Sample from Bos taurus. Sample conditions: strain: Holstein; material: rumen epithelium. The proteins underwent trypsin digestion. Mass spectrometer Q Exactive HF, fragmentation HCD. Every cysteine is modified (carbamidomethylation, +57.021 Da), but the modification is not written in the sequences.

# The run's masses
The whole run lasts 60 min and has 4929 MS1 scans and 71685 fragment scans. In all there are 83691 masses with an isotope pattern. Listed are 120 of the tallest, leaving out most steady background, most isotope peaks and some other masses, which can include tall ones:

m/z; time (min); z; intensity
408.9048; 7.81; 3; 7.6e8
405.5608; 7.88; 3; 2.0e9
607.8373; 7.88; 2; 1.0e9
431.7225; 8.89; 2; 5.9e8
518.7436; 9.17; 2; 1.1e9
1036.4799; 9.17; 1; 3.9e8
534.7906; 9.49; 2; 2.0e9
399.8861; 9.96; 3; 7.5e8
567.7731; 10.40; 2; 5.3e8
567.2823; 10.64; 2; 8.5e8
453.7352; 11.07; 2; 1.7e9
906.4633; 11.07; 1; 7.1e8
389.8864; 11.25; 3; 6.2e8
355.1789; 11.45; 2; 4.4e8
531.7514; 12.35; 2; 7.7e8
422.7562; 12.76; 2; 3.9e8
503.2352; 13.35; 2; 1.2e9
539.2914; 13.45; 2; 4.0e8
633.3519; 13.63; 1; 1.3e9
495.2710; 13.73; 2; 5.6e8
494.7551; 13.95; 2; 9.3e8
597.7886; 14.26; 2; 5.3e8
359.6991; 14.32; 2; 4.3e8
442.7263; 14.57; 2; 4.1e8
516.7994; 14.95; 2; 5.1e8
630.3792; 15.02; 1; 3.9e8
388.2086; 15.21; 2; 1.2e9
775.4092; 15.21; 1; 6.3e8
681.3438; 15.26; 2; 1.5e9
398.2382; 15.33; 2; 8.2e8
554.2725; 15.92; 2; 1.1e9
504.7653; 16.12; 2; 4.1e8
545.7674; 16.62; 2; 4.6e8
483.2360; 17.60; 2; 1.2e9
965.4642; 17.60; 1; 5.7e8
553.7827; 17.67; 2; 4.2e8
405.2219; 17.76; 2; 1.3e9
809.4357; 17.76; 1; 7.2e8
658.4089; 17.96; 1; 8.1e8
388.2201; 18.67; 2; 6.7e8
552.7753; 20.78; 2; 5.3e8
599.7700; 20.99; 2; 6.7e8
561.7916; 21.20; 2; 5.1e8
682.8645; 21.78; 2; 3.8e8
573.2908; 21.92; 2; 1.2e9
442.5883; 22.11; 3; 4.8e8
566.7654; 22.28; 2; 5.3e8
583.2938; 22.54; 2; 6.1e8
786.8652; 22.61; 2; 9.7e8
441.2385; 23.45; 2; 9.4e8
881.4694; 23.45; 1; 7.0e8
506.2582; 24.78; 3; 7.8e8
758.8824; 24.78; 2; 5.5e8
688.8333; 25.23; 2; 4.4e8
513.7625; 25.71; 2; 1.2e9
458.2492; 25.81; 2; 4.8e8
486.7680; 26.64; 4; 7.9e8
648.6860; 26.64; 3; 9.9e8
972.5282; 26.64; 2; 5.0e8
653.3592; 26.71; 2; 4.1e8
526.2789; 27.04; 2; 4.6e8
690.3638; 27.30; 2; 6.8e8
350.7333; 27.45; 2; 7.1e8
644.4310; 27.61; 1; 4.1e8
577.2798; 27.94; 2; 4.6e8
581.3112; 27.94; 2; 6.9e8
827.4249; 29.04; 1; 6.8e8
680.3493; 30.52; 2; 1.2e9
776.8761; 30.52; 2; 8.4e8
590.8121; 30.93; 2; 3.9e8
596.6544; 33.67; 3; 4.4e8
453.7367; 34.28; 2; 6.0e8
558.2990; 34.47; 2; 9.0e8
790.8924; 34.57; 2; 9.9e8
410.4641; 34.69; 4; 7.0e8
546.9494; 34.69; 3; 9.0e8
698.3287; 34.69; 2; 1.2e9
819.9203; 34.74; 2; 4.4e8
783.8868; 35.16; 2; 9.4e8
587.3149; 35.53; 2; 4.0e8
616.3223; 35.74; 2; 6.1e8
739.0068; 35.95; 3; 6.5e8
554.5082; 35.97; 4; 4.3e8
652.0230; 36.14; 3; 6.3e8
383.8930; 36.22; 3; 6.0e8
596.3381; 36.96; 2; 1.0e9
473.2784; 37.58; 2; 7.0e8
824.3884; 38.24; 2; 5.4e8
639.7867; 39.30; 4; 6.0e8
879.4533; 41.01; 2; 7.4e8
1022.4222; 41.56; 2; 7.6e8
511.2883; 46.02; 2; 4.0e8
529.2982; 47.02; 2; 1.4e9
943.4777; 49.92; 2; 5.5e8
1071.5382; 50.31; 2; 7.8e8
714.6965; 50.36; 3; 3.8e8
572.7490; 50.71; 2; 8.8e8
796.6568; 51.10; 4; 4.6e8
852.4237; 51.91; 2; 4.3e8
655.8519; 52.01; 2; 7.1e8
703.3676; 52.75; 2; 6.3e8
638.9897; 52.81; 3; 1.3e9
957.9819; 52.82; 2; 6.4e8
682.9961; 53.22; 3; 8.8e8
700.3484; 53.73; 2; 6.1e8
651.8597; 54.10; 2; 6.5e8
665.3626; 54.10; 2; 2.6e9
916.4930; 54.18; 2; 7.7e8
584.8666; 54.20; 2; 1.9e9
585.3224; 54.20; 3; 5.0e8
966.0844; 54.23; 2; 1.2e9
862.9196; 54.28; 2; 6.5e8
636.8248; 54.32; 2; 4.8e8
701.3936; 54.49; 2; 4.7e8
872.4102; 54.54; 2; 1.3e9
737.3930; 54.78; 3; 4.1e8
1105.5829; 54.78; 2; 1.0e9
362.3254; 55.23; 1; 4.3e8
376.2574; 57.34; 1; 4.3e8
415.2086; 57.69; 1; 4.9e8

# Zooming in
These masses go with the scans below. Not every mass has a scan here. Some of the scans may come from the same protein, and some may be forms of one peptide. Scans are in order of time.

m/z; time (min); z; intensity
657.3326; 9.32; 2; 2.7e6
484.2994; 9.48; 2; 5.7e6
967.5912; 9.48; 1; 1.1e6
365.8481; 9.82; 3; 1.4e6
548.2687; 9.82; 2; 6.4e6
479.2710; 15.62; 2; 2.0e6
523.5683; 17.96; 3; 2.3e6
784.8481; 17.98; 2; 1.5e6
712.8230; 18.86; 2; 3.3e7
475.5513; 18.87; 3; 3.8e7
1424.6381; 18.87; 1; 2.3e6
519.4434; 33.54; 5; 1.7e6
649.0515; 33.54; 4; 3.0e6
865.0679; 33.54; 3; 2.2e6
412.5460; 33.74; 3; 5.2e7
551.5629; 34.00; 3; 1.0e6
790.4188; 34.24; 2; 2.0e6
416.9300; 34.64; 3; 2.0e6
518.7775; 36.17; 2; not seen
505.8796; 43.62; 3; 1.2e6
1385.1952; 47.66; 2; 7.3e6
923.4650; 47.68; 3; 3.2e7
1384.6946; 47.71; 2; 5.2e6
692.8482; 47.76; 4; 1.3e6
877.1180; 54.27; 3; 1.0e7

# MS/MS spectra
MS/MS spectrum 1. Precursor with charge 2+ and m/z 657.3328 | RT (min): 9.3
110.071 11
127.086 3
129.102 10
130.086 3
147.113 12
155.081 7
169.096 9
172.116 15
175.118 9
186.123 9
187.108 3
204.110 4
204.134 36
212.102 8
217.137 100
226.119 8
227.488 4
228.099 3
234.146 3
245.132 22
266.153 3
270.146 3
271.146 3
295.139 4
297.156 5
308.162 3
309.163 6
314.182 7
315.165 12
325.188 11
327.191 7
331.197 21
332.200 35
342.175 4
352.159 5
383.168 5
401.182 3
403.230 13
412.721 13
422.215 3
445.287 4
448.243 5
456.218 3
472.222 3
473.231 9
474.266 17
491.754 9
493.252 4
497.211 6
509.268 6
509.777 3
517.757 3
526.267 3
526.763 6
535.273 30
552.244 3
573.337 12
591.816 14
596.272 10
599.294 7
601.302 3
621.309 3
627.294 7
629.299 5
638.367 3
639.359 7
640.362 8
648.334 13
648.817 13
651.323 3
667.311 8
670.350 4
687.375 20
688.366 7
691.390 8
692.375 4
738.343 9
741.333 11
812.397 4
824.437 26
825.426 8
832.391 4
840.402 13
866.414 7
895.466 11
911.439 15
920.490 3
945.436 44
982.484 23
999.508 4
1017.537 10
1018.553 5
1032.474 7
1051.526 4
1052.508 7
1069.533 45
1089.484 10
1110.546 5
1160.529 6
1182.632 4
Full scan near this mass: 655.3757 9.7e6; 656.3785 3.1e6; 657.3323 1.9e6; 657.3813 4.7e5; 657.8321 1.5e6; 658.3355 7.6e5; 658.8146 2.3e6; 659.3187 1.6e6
ID: MISSAHNVAAQGK (0.99)
From: Rab GDP dissociation inhibitor beta (GDI2, P50397)
Peak labels: H immonium at 110.071, y1-18 at 129.102, y1-17 at 130.086, y1 at 147.113, y2-18 at 186.123, y2-17 at 187.108, y2 at 204.134, a2 at 217.137, b2 at 245.132, y3-18 at 314.182, y3-17 at 315.165, int. SSAH at 383.168, b4-18 at 401.182, y4 at 403.230, y8^2+ at 412.721, int. AHNV at 422.215, y9^2+ at 448.243, b9^2+ at 456.218, b5-18 at 472.222, y5 at 474.266, y10^2+ at 491.754, y11-18^2+ at 526.267, y11-17^2+ at 526.763, y11^2+ at 535.273, y6 at 573.337, y12^2+ at 591.816, a6 at 599.294, b6 at 627.294, p-18^2+ at 648.334, p-17^2+ at 648.817, y7-17 at 670.350, y7 at 687.375, b7 at 741.333, y8 at 824.437, b8 at 840.402, y9 at 895.466, b9 at 911.439, b10 at 982.484, y11-18 at 1051.526, y11-17 at 1052.508, y11 at 1069.533, b11 at 1110.546, y12 at 1182.632

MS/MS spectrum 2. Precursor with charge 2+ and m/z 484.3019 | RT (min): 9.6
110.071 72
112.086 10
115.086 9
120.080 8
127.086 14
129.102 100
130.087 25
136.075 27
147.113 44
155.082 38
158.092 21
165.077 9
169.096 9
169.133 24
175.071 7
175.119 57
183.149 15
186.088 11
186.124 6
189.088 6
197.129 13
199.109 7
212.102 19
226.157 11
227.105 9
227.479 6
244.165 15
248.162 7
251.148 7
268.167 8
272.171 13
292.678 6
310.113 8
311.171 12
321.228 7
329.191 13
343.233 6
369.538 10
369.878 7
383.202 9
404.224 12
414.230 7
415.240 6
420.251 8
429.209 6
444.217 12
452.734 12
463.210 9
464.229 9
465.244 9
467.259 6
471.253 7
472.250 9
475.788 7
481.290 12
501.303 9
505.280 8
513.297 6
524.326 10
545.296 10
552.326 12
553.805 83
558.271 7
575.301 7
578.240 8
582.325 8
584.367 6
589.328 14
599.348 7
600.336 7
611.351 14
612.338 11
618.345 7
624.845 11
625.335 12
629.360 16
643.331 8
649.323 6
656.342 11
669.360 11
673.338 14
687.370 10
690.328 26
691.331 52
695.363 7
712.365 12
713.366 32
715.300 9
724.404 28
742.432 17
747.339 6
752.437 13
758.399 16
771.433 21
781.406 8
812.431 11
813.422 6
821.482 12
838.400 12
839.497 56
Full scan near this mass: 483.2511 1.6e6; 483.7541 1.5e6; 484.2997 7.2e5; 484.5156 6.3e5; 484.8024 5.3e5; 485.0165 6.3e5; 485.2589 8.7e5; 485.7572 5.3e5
ID: KPIQSGPLK (0.99)
From: MICOS complex subunit MIC60 (IMMT, F1MXX0)
Peak labels: y1-18 at 129.102, y1-17 at 130.087, y1 at 147.113, b2 at 226.157, b3-18 at 321.228, y8^2+ at 420.251, p-17^2+ at 475.788, y5 at 501.303, b6 at 611.351, y6-17 at 612.338, y6 at 629.360, y7 at 742.432, b8 at 821.482, y8 at 839.497
Likely also present: KPLSSSSAAPQRPITTHR/4 at m/z 484.27, with y1 at 175.119, b6 at 600.336, b7 at 687.370, y6 at 724.404, b8 at 758.399

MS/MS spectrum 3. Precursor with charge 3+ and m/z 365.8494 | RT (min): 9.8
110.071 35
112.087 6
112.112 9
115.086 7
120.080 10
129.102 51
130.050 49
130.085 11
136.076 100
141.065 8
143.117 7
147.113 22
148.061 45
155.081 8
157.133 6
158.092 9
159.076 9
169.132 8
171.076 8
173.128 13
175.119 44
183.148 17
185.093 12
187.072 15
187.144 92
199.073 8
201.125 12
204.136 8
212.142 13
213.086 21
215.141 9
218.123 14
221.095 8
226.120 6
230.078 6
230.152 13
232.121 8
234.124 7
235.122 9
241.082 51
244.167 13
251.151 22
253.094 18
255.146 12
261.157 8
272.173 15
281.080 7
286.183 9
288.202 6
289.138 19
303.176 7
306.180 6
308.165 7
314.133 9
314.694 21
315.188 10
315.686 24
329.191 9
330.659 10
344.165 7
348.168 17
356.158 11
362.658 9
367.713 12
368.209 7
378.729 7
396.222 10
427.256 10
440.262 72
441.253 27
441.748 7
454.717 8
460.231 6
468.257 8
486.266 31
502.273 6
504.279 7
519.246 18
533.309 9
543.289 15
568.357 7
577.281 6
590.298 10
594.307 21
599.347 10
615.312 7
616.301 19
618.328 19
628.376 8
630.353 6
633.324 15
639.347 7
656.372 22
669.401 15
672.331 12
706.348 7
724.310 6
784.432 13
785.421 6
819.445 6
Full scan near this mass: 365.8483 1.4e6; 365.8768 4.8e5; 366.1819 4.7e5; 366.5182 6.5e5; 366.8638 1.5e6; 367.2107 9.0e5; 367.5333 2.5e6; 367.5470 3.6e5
ID: KKNDIYGEE (0.95)
From: Rab GDP dissociation inhibitor beta (GDI2, P50397)
Peak labels: b2^2+ at 129.102, y1-18 at 130.050, Y immonium at 136.076, y1 at 148.061, b4-17^2+ at 235.122, b4-18 at 468.257, b4 at 486.266, b5 at 599.347, b7 at 819.445

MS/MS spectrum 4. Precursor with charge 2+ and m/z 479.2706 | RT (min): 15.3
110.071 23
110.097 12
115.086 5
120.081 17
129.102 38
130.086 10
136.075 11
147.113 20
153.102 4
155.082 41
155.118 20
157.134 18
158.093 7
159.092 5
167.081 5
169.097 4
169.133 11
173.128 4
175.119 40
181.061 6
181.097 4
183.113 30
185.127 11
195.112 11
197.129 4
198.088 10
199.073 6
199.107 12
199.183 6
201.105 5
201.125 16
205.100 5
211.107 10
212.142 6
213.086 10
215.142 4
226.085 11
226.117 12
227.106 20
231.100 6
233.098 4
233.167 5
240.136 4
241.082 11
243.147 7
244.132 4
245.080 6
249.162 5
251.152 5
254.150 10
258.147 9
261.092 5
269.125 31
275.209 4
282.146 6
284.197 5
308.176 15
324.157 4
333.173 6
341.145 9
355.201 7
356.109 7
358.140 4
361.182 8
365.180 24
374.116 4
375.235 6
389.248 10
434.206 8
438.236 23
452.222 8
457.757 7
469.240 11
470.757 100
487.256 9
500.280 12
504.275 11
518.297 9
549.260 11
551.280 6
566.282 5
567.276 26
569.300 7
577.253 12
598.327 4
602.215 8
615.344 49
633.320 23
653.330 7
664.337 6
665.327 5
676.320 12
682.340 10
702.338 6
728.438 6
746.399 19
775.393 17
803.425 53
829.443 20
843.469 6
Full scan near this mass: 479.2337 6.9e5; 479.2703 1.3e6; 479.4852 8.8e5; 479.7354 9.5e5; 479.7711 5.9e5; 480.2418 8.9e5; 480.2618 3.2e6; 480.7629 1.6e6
ID: (+26.02)-KGIEESLR (0.85)
From: Hydroxyacyl-coenzyme A dehydrogenase, mitochondrial (HADH, F1N338)
Peak labels: b1 at 155.118, y1-17 at 158.093, y1 at 175.119, b2-17 at 195.112, b2 at 212.142, y4-17^2+ at 244.132, y3 at 375.235, p-17^2+ at 470.757, y4-17 at 487.256, y4 at 504.275, b5-17 at 566.282, y5 at 633.320, y6 at 746.399, y7 at 803.425

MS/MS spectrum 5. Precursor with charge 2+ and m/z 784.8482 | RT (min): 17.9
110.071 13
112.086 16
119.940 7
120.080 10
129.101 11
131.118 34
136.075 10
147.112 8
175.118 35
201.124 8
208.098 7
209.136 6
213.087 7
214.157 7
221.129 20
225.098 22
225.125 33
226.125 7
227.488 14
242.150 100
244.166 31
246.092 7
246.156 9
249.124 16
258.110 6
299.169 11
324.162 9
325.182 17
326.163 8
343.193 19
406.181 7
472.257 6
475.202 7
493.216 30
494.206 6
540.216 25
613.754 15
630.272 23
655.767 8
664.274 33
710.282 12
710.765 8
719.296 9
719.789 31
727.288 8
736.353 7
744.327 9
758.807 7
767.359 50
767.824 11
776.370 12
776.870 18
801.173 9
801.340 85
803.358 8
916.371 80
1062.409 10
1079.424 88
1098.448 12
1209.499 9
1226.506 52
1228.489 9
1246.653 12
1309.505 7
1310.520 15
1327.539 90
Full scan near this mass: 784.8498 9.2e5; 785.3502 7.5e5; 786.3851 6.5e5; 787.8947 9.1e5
ID: LQTFYDGNHSCAR (0.99)
From: S-methyl-5'-thioadenosine phosphorylase (MTAP, Q3MHF7)
Peak labels: H immonium at 110.071, R-17 immonium at 112.086, F immonium at 120.080, Y immonium at 136.075, y1 at 175.118, a2 at 214.157, int. TF-28 at 221.129, int. HS at 225.098, b2-17 at 225.125, b2 at 242.150, y2 at 246.156, int. TF at 249.124, b3-18 at 325.182, b3-17 at 326.163, b3 at 343.193, y3 at 406.181, b4-18 at 472.257, y4-18 at 475.202, y4 at 493.216, y9^2+ at 540.216, y10^2+ at 613.754, y5 at 630.272, y11-17^2+ at 655.767, y11^2+ at 664.274, y12-18^2+ at 719.296, y12-17^2+ at 719.789, y6-17 at 727.288, y6 at 744.327, y7 at 801.340, y8 at 916.371, y9-17 at 1062.409, y9 at 1079.424, y10 at 1226.506, y11-18 at 1309.505, y11-17 at 1310.520, y11 at 1327.539

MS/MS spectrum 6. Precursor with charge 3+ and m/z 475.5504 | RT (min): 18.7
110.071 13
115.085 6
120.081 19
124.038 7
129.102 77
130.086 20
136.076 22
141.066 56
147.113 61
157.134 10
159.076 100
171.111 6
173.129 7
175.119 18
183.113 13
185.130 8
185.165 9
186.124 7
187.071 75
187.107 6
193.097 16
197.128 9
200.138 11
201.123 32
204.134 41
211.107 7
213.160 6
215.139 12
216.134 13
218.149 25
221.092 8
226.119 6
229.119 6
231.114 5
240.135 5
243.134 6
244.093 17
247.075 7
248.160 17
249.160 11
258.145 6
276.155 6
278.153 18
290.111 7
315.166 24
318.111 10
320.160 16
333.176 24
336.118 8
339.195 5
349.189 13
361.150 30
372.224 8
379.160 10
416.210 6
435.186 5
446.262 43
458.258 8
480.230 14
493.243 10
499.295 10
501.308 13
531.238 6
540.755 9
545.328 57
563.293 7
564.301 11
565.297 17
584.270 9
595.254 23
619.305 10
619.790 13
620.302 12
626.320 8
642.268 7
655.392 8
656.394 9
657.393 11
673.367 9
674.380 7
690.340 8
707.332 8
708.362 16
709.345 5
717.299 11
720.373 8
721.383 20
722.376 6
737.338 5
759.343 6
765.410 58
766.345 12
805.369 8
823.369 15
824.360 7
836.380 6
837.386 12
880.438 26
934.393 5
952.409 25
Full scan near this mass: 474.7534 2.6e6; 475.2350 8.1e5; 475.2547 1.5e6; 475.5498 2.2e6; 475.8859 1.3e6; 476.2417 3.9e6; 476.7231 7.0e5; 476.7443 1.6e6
ID: GEASKEDIDMAMK (0.99)
From: Hydroxyacyl-coenzyme A dehydrogenase, mitochondrial (HADH, F1N338)
Peak labels: y1-18 at 129.102, y1-17 at 130.086, y1 at 147.113, a2 at 159.076, b2 at 187.071, y2 at 278.153, int. DMA at 318.111, y3 at 349.189, int. EASK at 416.210, y4 at 480.230, y9^2+ at 540.755, y10^2+ at 584.270, y5 at 595.254, y11^2+ at 619.790, b7 at 717.299, y7 at 823.369, y8-18 at 934.393, y8 at 952.409
Likely also present: ADGYVLEGK/2 at m/z 476.25, with y2 at 204.134, b3 at 244.093, y3 at 333.176, y4 at 446.262, y5 at 545.328, b6 at 619.305, y7 at 765.410, b8 at 805.369, y8 at 880.438

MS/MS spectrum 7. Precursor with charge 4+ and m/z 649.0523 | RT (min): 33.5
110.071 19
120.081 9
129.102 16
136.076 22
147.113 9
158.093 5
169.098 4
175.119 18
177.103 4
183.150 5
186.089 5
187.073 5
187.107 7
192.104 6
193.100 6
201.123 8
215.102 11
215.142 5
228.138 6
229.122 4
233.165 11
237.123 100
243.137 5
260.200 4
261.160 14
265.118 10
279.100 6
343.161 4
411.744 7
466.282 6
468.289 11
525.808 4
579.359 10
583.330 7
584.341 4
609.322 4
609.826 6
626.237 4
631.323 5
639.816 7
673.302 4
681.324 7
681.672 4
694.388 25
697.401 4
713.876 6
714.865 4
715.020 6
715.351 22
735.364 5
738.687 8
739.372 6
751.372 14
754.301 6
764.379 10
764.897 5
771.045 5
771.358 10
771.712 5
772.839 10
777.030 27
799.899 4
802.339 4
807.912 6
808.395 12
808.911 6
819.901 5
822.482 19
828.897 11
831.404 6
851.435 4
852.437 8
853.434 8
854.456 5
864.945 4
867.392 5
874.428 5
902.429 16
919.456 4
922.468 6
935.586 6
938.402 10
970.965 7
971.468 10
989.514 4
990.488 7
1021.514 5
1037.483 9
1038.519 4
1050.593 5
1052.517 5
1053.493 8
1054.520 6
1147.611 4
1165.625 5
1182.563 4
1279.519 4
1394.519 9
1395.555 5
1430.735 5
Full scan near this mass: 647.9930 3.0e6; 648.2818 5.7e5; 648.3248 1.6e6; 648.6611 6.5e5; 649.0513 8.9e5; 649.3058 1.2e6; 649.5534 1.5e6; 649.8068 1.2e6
ID: TYDATTHFETTCDDIKDIYKR (0.99)
From: Rab GDP dissociation inhibitor beta (GDI2, P50397)
Peak labels: H immonium at 110.071, F immonium at 120.081, Y immonium at 136.076, y1-17 at 158.093, y1 at 175.119, int. DA at 187.073, a2 at 237.123, b2 at 265.118, y6^2+ at 411.744, y3 at 466.282, y7^2+ at 468.289, y8^2+ at 525.808, y4 at 579.359, y16^3+ at 681.324, y5 at 694.388, y17^3+ at 715.020, y18^3+ at 738.687, y12^2+ at 764.379, y19^3+ at 777.030, y13-18^2+ at 819.901, y6 at 822.482, y13^2+ at 828.897, y14^2+ at 902.429, y15^2+ at 970.965, y15^2+ iso1 at 971.468, y8 at 1050.593, y9-18 at 1147.611, y9 at 1165.625

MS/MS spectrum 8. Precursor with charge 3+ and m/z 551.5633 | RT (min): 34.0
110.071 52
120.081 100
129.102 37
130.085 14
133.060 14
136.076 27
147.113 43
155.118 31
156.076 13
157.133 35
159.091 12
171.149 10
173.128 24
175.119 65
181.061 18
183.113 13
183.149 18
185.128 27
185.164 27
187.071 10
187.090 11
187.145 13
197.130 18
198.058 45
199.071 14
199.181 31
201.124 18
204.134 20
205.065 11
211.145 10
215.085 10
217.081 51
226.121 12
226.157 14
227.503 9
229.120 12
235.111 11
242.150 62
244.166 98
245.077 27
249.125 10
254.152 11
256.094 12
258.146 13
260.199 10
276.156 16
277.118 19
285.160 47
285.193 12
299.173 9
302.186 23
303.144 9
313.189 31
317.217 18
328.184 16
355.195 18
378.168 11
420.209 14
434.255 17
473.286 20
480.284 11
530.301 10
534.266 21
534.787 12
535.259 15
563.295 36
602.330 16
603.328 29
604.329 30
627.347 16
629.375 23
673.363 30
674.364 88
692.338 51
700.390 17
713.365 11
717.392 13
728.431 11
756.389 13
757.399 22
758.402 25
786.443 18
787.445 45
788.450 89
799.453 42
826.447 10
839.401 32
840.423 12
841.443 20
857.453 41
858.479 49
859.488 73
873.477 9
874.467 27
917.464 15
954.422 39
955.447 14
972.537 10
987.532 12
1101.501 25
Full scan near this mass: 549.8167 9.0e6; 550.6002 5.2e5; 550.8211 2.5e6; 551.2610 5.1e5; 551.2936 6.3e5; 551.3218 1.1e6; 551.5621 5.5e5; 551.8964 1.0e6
ID: M(+15.99)MGSEFDFEEMKR (0.55); alternatively MM(+15.99)GSEFDFEEMKR (0.45)
From: Rab GDP dissociation inhibitor beta (GDI2, P50397)
Peak labels, assuming the first: F immonium at 120.081, y1 at 175.119, b2-64 at 215.085, y6^2+ at 420.209, y3 at 434.255, y4 at 563.295, y5 at 692.338, y6 at 839.401, y7 at 954.422, y8 at 1101.501
Likely also present: DETEFYLGK/2 at m/z 551.26, with y1 at 147.113, y2 at 204.134, b2 at 245.077, y3 at 317.217, y4 at 480.284, y5 at 627.347, y6 at 756.389

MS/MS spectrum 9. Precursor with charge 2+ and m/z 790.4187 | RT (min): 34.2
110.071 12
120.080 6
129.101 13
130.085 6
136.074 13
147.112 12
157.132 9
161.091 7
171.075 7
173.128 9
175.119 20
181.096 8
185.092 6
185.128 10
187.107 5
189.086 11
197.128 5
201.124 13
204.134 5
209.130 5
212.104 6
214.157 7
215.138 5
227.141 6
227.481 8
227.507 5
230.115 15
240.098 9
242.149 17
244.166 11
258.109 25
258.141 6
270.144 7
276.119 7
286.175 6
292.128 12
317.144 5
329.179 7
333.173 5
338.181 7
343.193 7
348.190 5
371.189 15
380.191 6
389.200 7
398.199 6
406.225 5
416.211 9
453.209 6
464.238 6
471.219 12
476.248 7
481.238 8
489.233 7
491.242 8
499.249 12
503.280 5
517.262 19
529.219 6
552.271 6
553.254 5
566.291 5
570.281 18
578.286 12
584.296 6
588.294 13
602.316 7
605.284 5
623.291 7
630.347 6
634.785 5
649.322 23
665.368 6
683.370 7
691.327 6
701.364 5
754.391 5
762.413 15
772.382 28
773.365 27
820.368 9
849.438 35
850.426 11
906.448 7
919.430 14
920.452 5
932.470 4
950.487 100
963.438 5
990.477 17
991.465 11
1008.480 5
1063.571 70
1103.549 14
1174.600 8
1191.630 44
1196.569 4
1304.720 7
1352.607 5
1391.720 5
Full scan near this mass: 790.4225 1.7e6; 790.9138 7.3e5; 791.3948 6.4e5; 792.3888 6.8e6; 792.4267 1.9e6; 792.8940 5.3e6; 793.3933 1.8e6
ID: TSSLQITSLANSTTR (0.99)
From: Hydroxyacyl-coenzyme A dehydrogenase, mitochondrial (HADH, F1N338)
Peak labels: int. LA-28 at 157.132, a2 at 161.091, b2-18 at 171.075, int. SL-28 at 173.128, y1 at 175.119, int. LA at 185.128, b2 at 189.086, int. IT-18 at 197.128, int. SL at 201.124, int. LQ-28 at 214.157, int. IT at 215.138, int. LQ at 242.149, b3-18 at 258.109, b3 at 276.119, int. SLQ at 329.179, b4-18 at 371.189, b4 at 389.200, int. SSLQ at 416.211, y4 at 464.238, b5-18 at 499.249, b5 at 517.262, y5 at 578.286, b6 at 630.347, y6 at 649.322, y7 at 762.413, y8 at 849.438, y9-18 at 932.470, y9 at 950.487, y10 at 1063.571, y11-17 at 1174.600, y11 at 1191.630, y12 at 1304.720

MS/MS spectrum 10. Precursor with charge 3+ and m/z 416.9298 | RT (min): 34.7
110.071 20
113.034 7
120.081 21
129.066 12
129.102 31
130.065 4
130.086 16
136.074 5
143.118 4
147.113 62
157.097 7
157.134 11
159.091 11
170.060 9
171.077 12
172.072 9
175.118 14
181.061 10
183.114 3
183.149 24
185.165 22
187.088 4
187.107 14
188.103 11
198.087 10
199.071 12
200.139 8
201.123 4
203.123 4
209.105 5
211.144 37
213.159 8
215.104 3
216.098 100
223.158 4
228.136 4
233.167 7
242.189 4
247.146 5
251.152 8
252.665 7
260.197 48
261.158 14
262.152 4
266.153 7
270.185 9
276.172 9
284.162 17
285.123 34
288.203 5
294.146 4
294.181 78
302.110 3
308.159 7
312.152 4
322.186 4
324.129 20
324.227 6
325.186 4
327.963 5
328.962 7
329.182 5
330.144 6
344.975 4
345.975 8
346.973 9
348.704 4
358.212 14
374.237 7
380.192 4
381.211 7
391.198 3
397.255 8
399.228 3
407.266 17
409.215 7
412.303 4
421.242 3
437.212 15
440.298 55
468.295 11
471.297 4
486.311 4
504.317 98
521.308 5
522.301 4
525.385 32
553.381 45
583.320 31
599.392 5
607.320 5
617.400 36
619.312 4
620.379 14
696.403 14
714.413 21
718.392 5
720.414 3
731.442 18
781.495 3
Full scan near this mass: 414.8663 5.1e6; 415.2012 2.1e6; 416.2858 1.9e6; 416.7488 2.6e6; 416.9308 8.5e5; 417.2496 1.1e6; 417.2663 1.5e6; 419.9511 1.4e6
ID: RILGLLDAHLK (0.99)
From: Elongation factor 1-gamma (EEF1G, Q3SZV3)
Peak labels: H immonium at 110.071, y1-18 at 129.102, y1-17 at 130.086, y1 at 147.113, y2 at 260.197, int. AHL at 322.186, int. DAH at 324.129, y6^2+ at 348.704, y3 at 397.255, a4 at 412.303, int. LDAH at 437.212, b4 at 440.298, y4 at 468.295, a5 at 525.385, b5 at 553.381, y5 at 583.320, y6 at 696.403, b7 at 781.495
Likely also present: TNLPIFK/2 at m/z 416.75, with b2 at 216.098, y2 at 294.181, b3 at 329.182, y3 at 407.266, y4 at 504.317, y5 at 617.400, y6 at 731.442

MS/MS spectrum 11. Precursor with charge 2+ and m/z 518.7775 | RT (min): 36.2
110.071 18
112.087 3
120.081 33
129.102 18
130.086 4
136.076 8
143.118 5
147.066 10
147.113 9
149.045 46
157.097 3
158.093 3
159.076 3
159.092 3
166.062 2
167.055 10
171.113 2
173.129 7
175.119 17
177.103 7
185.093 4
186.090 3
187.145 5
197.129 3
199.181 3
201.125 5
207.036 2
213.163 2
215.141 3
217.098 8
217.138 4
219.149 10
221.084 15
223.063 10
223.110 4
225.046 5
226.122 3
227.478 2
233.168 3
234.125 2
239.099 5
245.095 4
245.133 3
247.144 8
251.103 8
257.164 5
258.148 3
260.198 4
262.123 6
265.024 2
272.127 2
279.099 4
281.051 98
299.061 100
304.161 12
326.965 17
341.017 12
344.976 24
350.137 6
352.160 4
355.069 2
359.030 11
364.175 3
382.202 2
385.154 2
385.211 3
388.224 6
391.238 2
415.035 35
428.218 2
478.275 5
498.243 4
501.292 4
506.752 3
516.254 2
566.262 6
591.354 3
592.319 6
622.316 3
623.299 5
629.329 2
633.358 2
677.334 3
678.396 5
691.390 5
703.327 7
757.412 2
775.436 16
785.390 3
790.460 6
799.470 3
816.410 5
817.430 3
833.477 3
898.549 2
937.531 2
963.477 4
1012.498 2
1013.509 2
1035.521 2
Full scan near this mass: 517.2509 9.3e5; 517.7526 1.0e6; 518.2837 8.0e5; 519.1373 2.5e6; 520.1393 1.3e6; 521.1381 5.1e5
ID: FNPSISMIK (0.90)
From: Cullin-2 (CUL2, Q08DE9)
Peak labels: F immonium at 120.081, y1-18 at 129.102, y1-17 at 130.086, y1 at 147.113, a2 at 234.125, b2-17 at 245.095, y2 at 260.198, b2 at 262.123, y7^2+ at 388.224, y3 at 391.238, y4 at 478.275, y5 at 591.354, y6 at 678.396, y7 at 775.436

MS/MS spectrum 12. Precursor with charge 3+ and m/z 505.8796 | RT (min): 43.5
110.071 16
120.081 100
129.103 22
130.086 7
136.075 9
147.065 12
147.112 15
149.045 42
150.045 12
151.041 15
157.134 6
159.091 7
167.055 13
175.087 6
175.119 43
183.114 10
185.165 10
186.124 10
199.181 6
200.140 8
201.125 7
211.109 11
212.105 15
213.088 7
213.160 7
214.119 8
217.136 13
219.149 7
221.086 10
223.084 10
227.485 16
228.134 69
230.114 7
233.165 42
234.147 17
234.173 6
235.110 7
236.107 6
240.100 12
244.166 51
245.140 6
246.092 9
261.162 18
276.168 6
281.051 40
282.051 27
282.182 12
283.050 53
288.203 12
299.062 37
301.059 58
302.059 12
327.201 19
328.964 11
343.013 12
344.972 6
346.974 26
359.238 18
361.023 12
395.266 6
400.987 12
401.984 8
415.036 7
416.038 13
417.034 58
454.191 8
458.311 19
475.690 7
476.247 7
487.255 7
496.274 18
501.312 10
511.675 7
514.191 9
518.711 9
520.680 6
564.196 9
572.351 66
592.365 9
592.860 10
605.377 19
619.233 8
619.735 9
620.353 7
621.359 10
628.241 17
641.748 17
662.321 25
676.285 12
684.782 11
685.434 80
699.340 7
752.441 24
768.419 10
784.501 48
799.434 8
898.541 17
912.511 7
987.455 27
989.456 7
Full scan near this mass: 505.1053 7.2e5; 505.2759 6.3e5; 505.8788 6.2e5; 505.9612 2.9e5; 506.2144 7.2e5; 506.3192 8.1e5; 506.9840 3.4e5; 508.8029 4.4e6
ID: FILDGWHEMDSK plus a calcium ion in place of two protons (+37.947 Da), site not determined (0.60)
From: Hydroxyacyl-coenzyme A dehydrogenase, mitochondrial (HADH, F1N338), if the peptide is right
Peak labels: H immonium at 110.071, F immonium at 120.081, y1-18 at 129.103, y1-17 at 130.086, y1 at 147.112, W immonium at 159.091, y3^2+ at 175.087, a2 at 233.165, y2 at 234.147, b2 at 261.162, y8^2+ at 514.191, b8^2+ at 518.711, y10-18^2+ at 619.233, y10-17^2+ at 619.735, y10^2+ at 628.241, b10^2+ at 641.748, y11^2+ at 684.782

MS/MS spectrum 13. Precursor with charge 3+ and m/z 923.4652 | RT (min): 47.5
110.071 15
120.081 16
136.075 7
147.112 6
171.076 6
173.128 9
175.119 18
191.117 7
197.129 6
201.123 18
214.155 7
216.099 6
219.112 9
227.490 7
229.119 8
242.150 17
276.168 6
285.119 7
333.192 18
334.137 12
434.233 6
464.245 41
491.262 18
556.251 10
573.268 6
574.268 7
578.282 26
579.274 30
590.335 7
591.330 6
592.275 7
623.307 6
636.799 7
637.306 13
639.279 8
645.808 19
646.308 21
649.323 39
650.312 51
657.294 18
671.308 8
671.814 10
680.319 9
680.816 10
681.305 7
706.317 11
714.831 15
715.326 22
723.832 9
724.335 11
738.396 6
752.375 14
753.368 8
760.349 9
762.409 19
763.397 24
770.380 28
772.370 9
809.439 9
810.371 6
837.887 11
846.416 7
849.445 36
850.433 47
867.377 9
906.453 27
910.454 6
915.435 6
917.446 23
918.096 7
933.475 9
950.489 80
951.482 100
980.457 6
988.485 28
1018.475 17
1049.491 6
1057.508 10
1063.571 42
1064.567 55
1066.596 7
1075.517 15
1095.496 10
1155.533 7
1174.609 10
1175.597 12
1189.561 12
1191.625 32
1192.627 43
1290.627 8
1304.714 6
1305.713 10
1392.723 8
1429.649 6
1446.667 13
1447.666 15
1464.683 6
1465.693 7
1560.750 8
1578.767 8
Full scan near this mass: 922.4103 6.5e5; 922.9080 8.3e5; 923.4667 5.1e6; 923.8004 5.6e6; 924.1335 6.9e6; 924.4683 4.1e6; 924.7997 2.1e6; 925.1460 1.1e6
Relative to scan 9, the neutral mass is about 1188.55 Da heavier. The peaks in common include scan 9's y5, y6, y7, y8, y9, y10, y11 and y12. Moved by the same mass: scan 9's b3 to 1464.683 (b14 here).
ID: FAAEHTIFASNTSSLQITSLANSTTR (0.99)
From: Hydroxyacyl-coenzyme A dehydrogenase, mitochondrial (HADH, F1N338)
Peak labels: H immonium at 110.071, F immonium at 120.081, int. SL-28 at 173.128, y1 at 175.119, a2 at 191.117, int. SL at 201.123, int. LQ-28 at 214.155, int. NT at 216.099, b2 at 219.112, int. LQ at 242.150, y2 at 276.168, y4 at 464.245, b5 at 556.251, y5 at 578.282, b12-18^2+ at 636.799, b12^2+ at 645.808, b12^2+ iso1 at 646.308, y6 at 649.323, b6 at 657.294, b13-18^2+ at 680.319, b13-17^2+ at 680.816, b14-18^2+ at 723.832, b14-18^2+ iso1 at 724.335, b7-18 at 752.375, y7 at 762.409, b7 at 770.380, y8 at 849.445, b8 at 917.446, y9 at 950.489, b9 at 988.485, b10-18 at 1057.508, y10 at 1063.571, y10 iso1 at 1064.567, b10 at 1075.517, y11-17 at 1174.609, y22^2+ at 1175.597, b11 at 1189.561, y11 at 1191.625, y11 iso1 at 1192.627, y12 at 1304.714, b14-18 at 1446.667, b14-18 iso1 at 1447.666, b14 at 1464.683, b14 iso1 at 1465.693

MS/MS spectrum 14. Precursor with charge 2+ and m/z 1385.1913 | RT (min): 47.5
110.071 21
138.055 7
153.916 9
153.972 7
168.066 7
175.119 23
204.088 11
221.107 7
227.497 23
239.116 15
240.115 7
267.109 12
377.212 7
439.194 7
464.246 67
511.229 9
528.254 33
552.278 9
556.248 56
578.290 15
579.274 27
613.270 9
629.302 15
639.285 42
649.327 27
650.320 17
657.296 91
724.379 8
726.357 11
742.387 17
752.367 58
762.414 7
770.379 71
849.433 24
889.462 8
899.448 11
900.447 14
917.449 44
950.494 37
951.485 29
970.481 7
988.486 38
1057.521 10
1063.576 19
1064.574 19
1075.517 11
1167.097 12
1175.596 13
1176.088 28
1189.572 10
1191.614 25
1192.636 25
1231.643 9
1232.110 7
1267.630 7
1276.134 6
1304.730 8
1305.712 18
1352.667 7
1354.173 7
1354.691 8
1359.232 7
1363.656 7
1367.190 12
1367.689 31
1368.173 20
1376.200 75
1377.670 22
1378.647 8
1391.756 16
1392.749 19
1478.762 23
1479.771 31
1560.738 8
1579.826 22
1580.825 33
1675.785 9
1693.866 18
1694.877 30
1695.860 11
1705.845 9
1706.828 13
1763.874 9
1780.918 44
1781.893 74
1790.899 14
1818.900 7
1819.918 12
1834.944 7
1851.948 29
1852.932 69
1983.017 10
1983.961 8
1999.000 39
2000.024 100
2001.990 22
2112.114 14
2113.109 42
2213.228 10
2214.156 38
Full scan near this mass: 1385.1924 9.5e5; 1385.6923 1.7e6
Relative to scan 13, this peptide measures about 0.99 Da heavier. The peaks in common include that scan's y1, y4, y5, y6, y7, y8, y9 and y10. Moved by the same mass, divided by the ion's charge: scan 13's y11 to 1192.636, y12 to 1305.712, y22^2+ to 1176.088.
ID: FAAEHTIFASNTSSLQ(+0.98)ITSLANSTTR (0.95)
From: Hydroxyacyl-coenzyme A dehydrogenase, mitochondrial (HADH, F1N338)
Peak labels: H immonium at 110.071, y1 at 175.119, int. HT at 239.116, int. EH at 267.109, y3 at 377.212, int. AEHT at 439.194, y4 at 464.246, a5 at 528.254, b5 at 556.248, y5 at 578.290, a6 at 629.302, b6-18 at 639.285, y6 at 649.327, b6 at 657.296, a7 at 742.387, b7-18 at 752.367, y7 at 762.414, b7 at 770.379, y8 at 849.433, a8 at 889.462, b8-18 at 899.448, b8 at 917.449, y9 at 950.494, b9-18 at 970.481, b9 at 988.486, b10-18 at 1057.521, y10 at 1063.576, y10 iso1 at 1064.574, b10 at 1075.517, y22-18^2+ at 1167.097, y11-17 at 1175.596, y22^2+ at 1176.088, b11 at 1189.572, y11 at 1192.636, y23-17^2+ at 1232.110, y24-17^2+ at 1267.630, y24^2+ at 1276.134, y12 at 1305.712, p-18^2+ at 1376.200, b13 at 1377.670, y13 at 1392.749, y14 at 1479.771, b15-17 at 1560.738, y15 at 1580.825, y16 at 1694.877, b16 at 1706.828, y17-18 at 1763.874, y17 at 1781.893, b17 at 1819.918, y18-18 at 1834.944, y18 at 1852.932, y19 at 2000.024, y20 at 2113.109, y21 at 2214.156

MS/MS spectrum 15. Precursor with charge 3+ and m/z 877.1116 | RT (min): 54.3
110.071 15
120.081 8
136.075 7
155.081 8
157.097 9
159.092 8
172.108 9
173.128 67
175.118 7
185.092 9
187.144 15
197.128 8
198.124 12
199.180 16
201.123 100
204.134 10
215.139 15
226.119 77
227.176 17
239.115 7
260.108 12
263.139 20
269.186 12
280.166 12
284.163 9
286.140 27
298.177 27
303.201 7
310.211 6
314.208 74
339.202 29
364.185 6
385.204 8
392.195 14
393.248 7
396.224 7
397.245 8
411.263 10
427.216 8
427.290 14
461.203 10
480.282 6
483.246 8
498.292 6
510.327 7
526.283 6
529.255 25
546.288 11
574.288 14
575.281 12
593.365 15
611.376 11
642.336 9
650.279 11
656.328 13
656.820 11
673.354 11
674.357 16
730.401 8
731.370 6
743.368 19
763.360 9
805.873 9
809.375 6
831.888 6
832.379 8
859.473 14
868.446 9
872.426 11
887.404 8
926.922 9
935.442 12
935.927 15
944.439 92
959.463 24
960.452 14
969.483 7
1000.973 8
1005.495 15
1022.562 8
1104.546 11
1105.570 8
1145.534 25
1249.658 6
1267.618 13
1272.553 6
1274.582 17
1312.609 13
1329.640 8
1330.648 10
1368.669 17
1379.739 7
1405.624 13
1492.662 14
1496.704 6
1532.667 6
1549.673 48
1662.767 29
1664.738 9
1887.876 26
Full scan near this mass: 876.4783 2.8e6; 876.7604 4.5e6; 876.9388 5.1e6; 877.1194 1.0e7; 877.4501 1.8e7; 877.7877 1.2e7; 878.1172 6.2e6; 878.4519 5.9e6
ID: SLLLTTIPQIGSMEWSETLHNMK (0.99)
From: S-methyl-5'-thioadenosine phosphorylase (MTAP, Q3MHF7)
Peak labels: H immonium at 110.071, W immonium at 159.092, a2 at 173.128, int. LT-28 at 187.144, int. LT-18 at 197.128, int. PQ-28 at 198.124, int. LL-28 at 199.180, b2 at 201.123, int. LT at 215.139, int. PQ at 226.119, int. LL at 227.176, b3 at 314.208, int. IPQ at 339.202, y3 at 392.195, int. PQIG at 396.224, b4 at 427.290, b5-18 at 510.327, y4 at 529.255, b6-18 at 611.376, y5 at 642.336, y14^2+ at 831.888, y7 at 872.426, y15-17^2+ at 887.404, y16-18^2+ at 935.442, y16-17^2+ at 935.927, y16^2+ at 944.439, y8 at 959.463, y17^2+ at 1000.973, y9 at 1145.534, y10 at 1274.582, y11 at 1405.624, y12 at 1492.662, y13-17 at 1532.667, y13 at 1549.673, y14 at 1662.767, y16 at 1887.876

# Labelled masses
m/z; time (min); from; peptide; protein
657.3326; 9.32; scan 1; MISSAHNVAAQGK; GDI2
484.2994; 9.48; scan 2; KPIQSGPLK; IMMT
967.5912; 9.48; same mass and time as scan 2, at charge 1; KPIQSGPLK; IMMT
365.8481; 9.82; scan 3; KKNDIYGEE; GDI2
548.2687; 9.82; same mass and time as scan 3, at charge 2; KKNDIYGEE; GDI2
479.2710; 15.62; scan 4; (+26.02)-KGIEESLR; HADH
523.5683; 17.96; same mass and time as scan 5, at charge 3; LQTFYDGNHSCAR; MTAP
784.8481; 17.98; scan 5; LQTFYDGNHSCAR; MTAP
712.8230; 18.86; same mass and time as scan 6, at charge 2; GEASKEDIDMAMK; HADH
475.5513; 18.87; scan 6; GEASKEDIDMAMK; HADH
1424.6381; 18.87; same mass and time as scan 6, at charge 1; GEASKEDIDMAMK; HADH
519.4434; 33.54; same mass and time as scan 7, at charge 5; TYDATTHFETTCDDIKDIYKR; GDI2
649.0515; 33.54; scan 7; TYDATTHFETTCDDIKDIYKR; GDI2
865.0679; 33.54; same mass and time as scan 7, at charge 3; TYDATTHFETTCDDIKDIYKR; GDI2
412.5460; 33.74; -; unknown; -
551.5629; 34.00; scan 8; M(+15.99)MGSEFDFEEMKR (site uncertain); GDI2
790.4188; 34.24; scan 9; TSSLQITSLANSTTR; HADH
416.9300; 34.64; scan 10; RILGLLDAHLK; EEF1G
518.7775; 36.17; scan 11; FNPSISMIK; CUL2
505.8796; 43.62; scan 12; FILDGWHEMDSK plus a calcium ion in place of two protons (+37.947 Da), site not determined (uncertain); HADH, if the peptide is right
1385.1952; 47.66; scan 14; FAAEHTIFASNTSSLQ(+0.98)ITSLANSTTR; HADH
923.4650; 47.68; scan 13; FAAEHTIFASNTSSLQITSLANSTTR; HADH
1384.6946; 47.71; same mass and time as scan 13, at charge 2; FAAEHTIFASNTSSLQITSLANSTTR; HADH
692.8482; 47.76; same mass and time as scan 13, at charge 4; FAAEHTIFASNTSSLQITSLANSTTR; HADH
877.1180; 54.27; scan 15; SLLLTTIPQIGSMEWSETLHNMK; MTAP

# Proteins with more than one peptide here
- Scans 1, 3, 7 and 8: 4 peptides of Rab GDP dissociation inhibitor beta (GDI2, P50397). These scans cover residues 336-348 and 403-445 of its 445 residues.
- Scans 4, 6, 9, 13 and 14: 4 peptides of Hydroxyacyl-coenzyme A dehydrogenase, mitochondrial (HADH, F1N338). These scans cover residues 68-75, 137-162 and 237-249 of its 314 residues. Scan 12 may belong here too.
- Scans 5 and 15: 2 peptides of S-methyl-5'-thioadenosine phosphorylase (MTAP, Q3MHF7). These scans cover residues 121-133 and 249-271 of its 283 residues.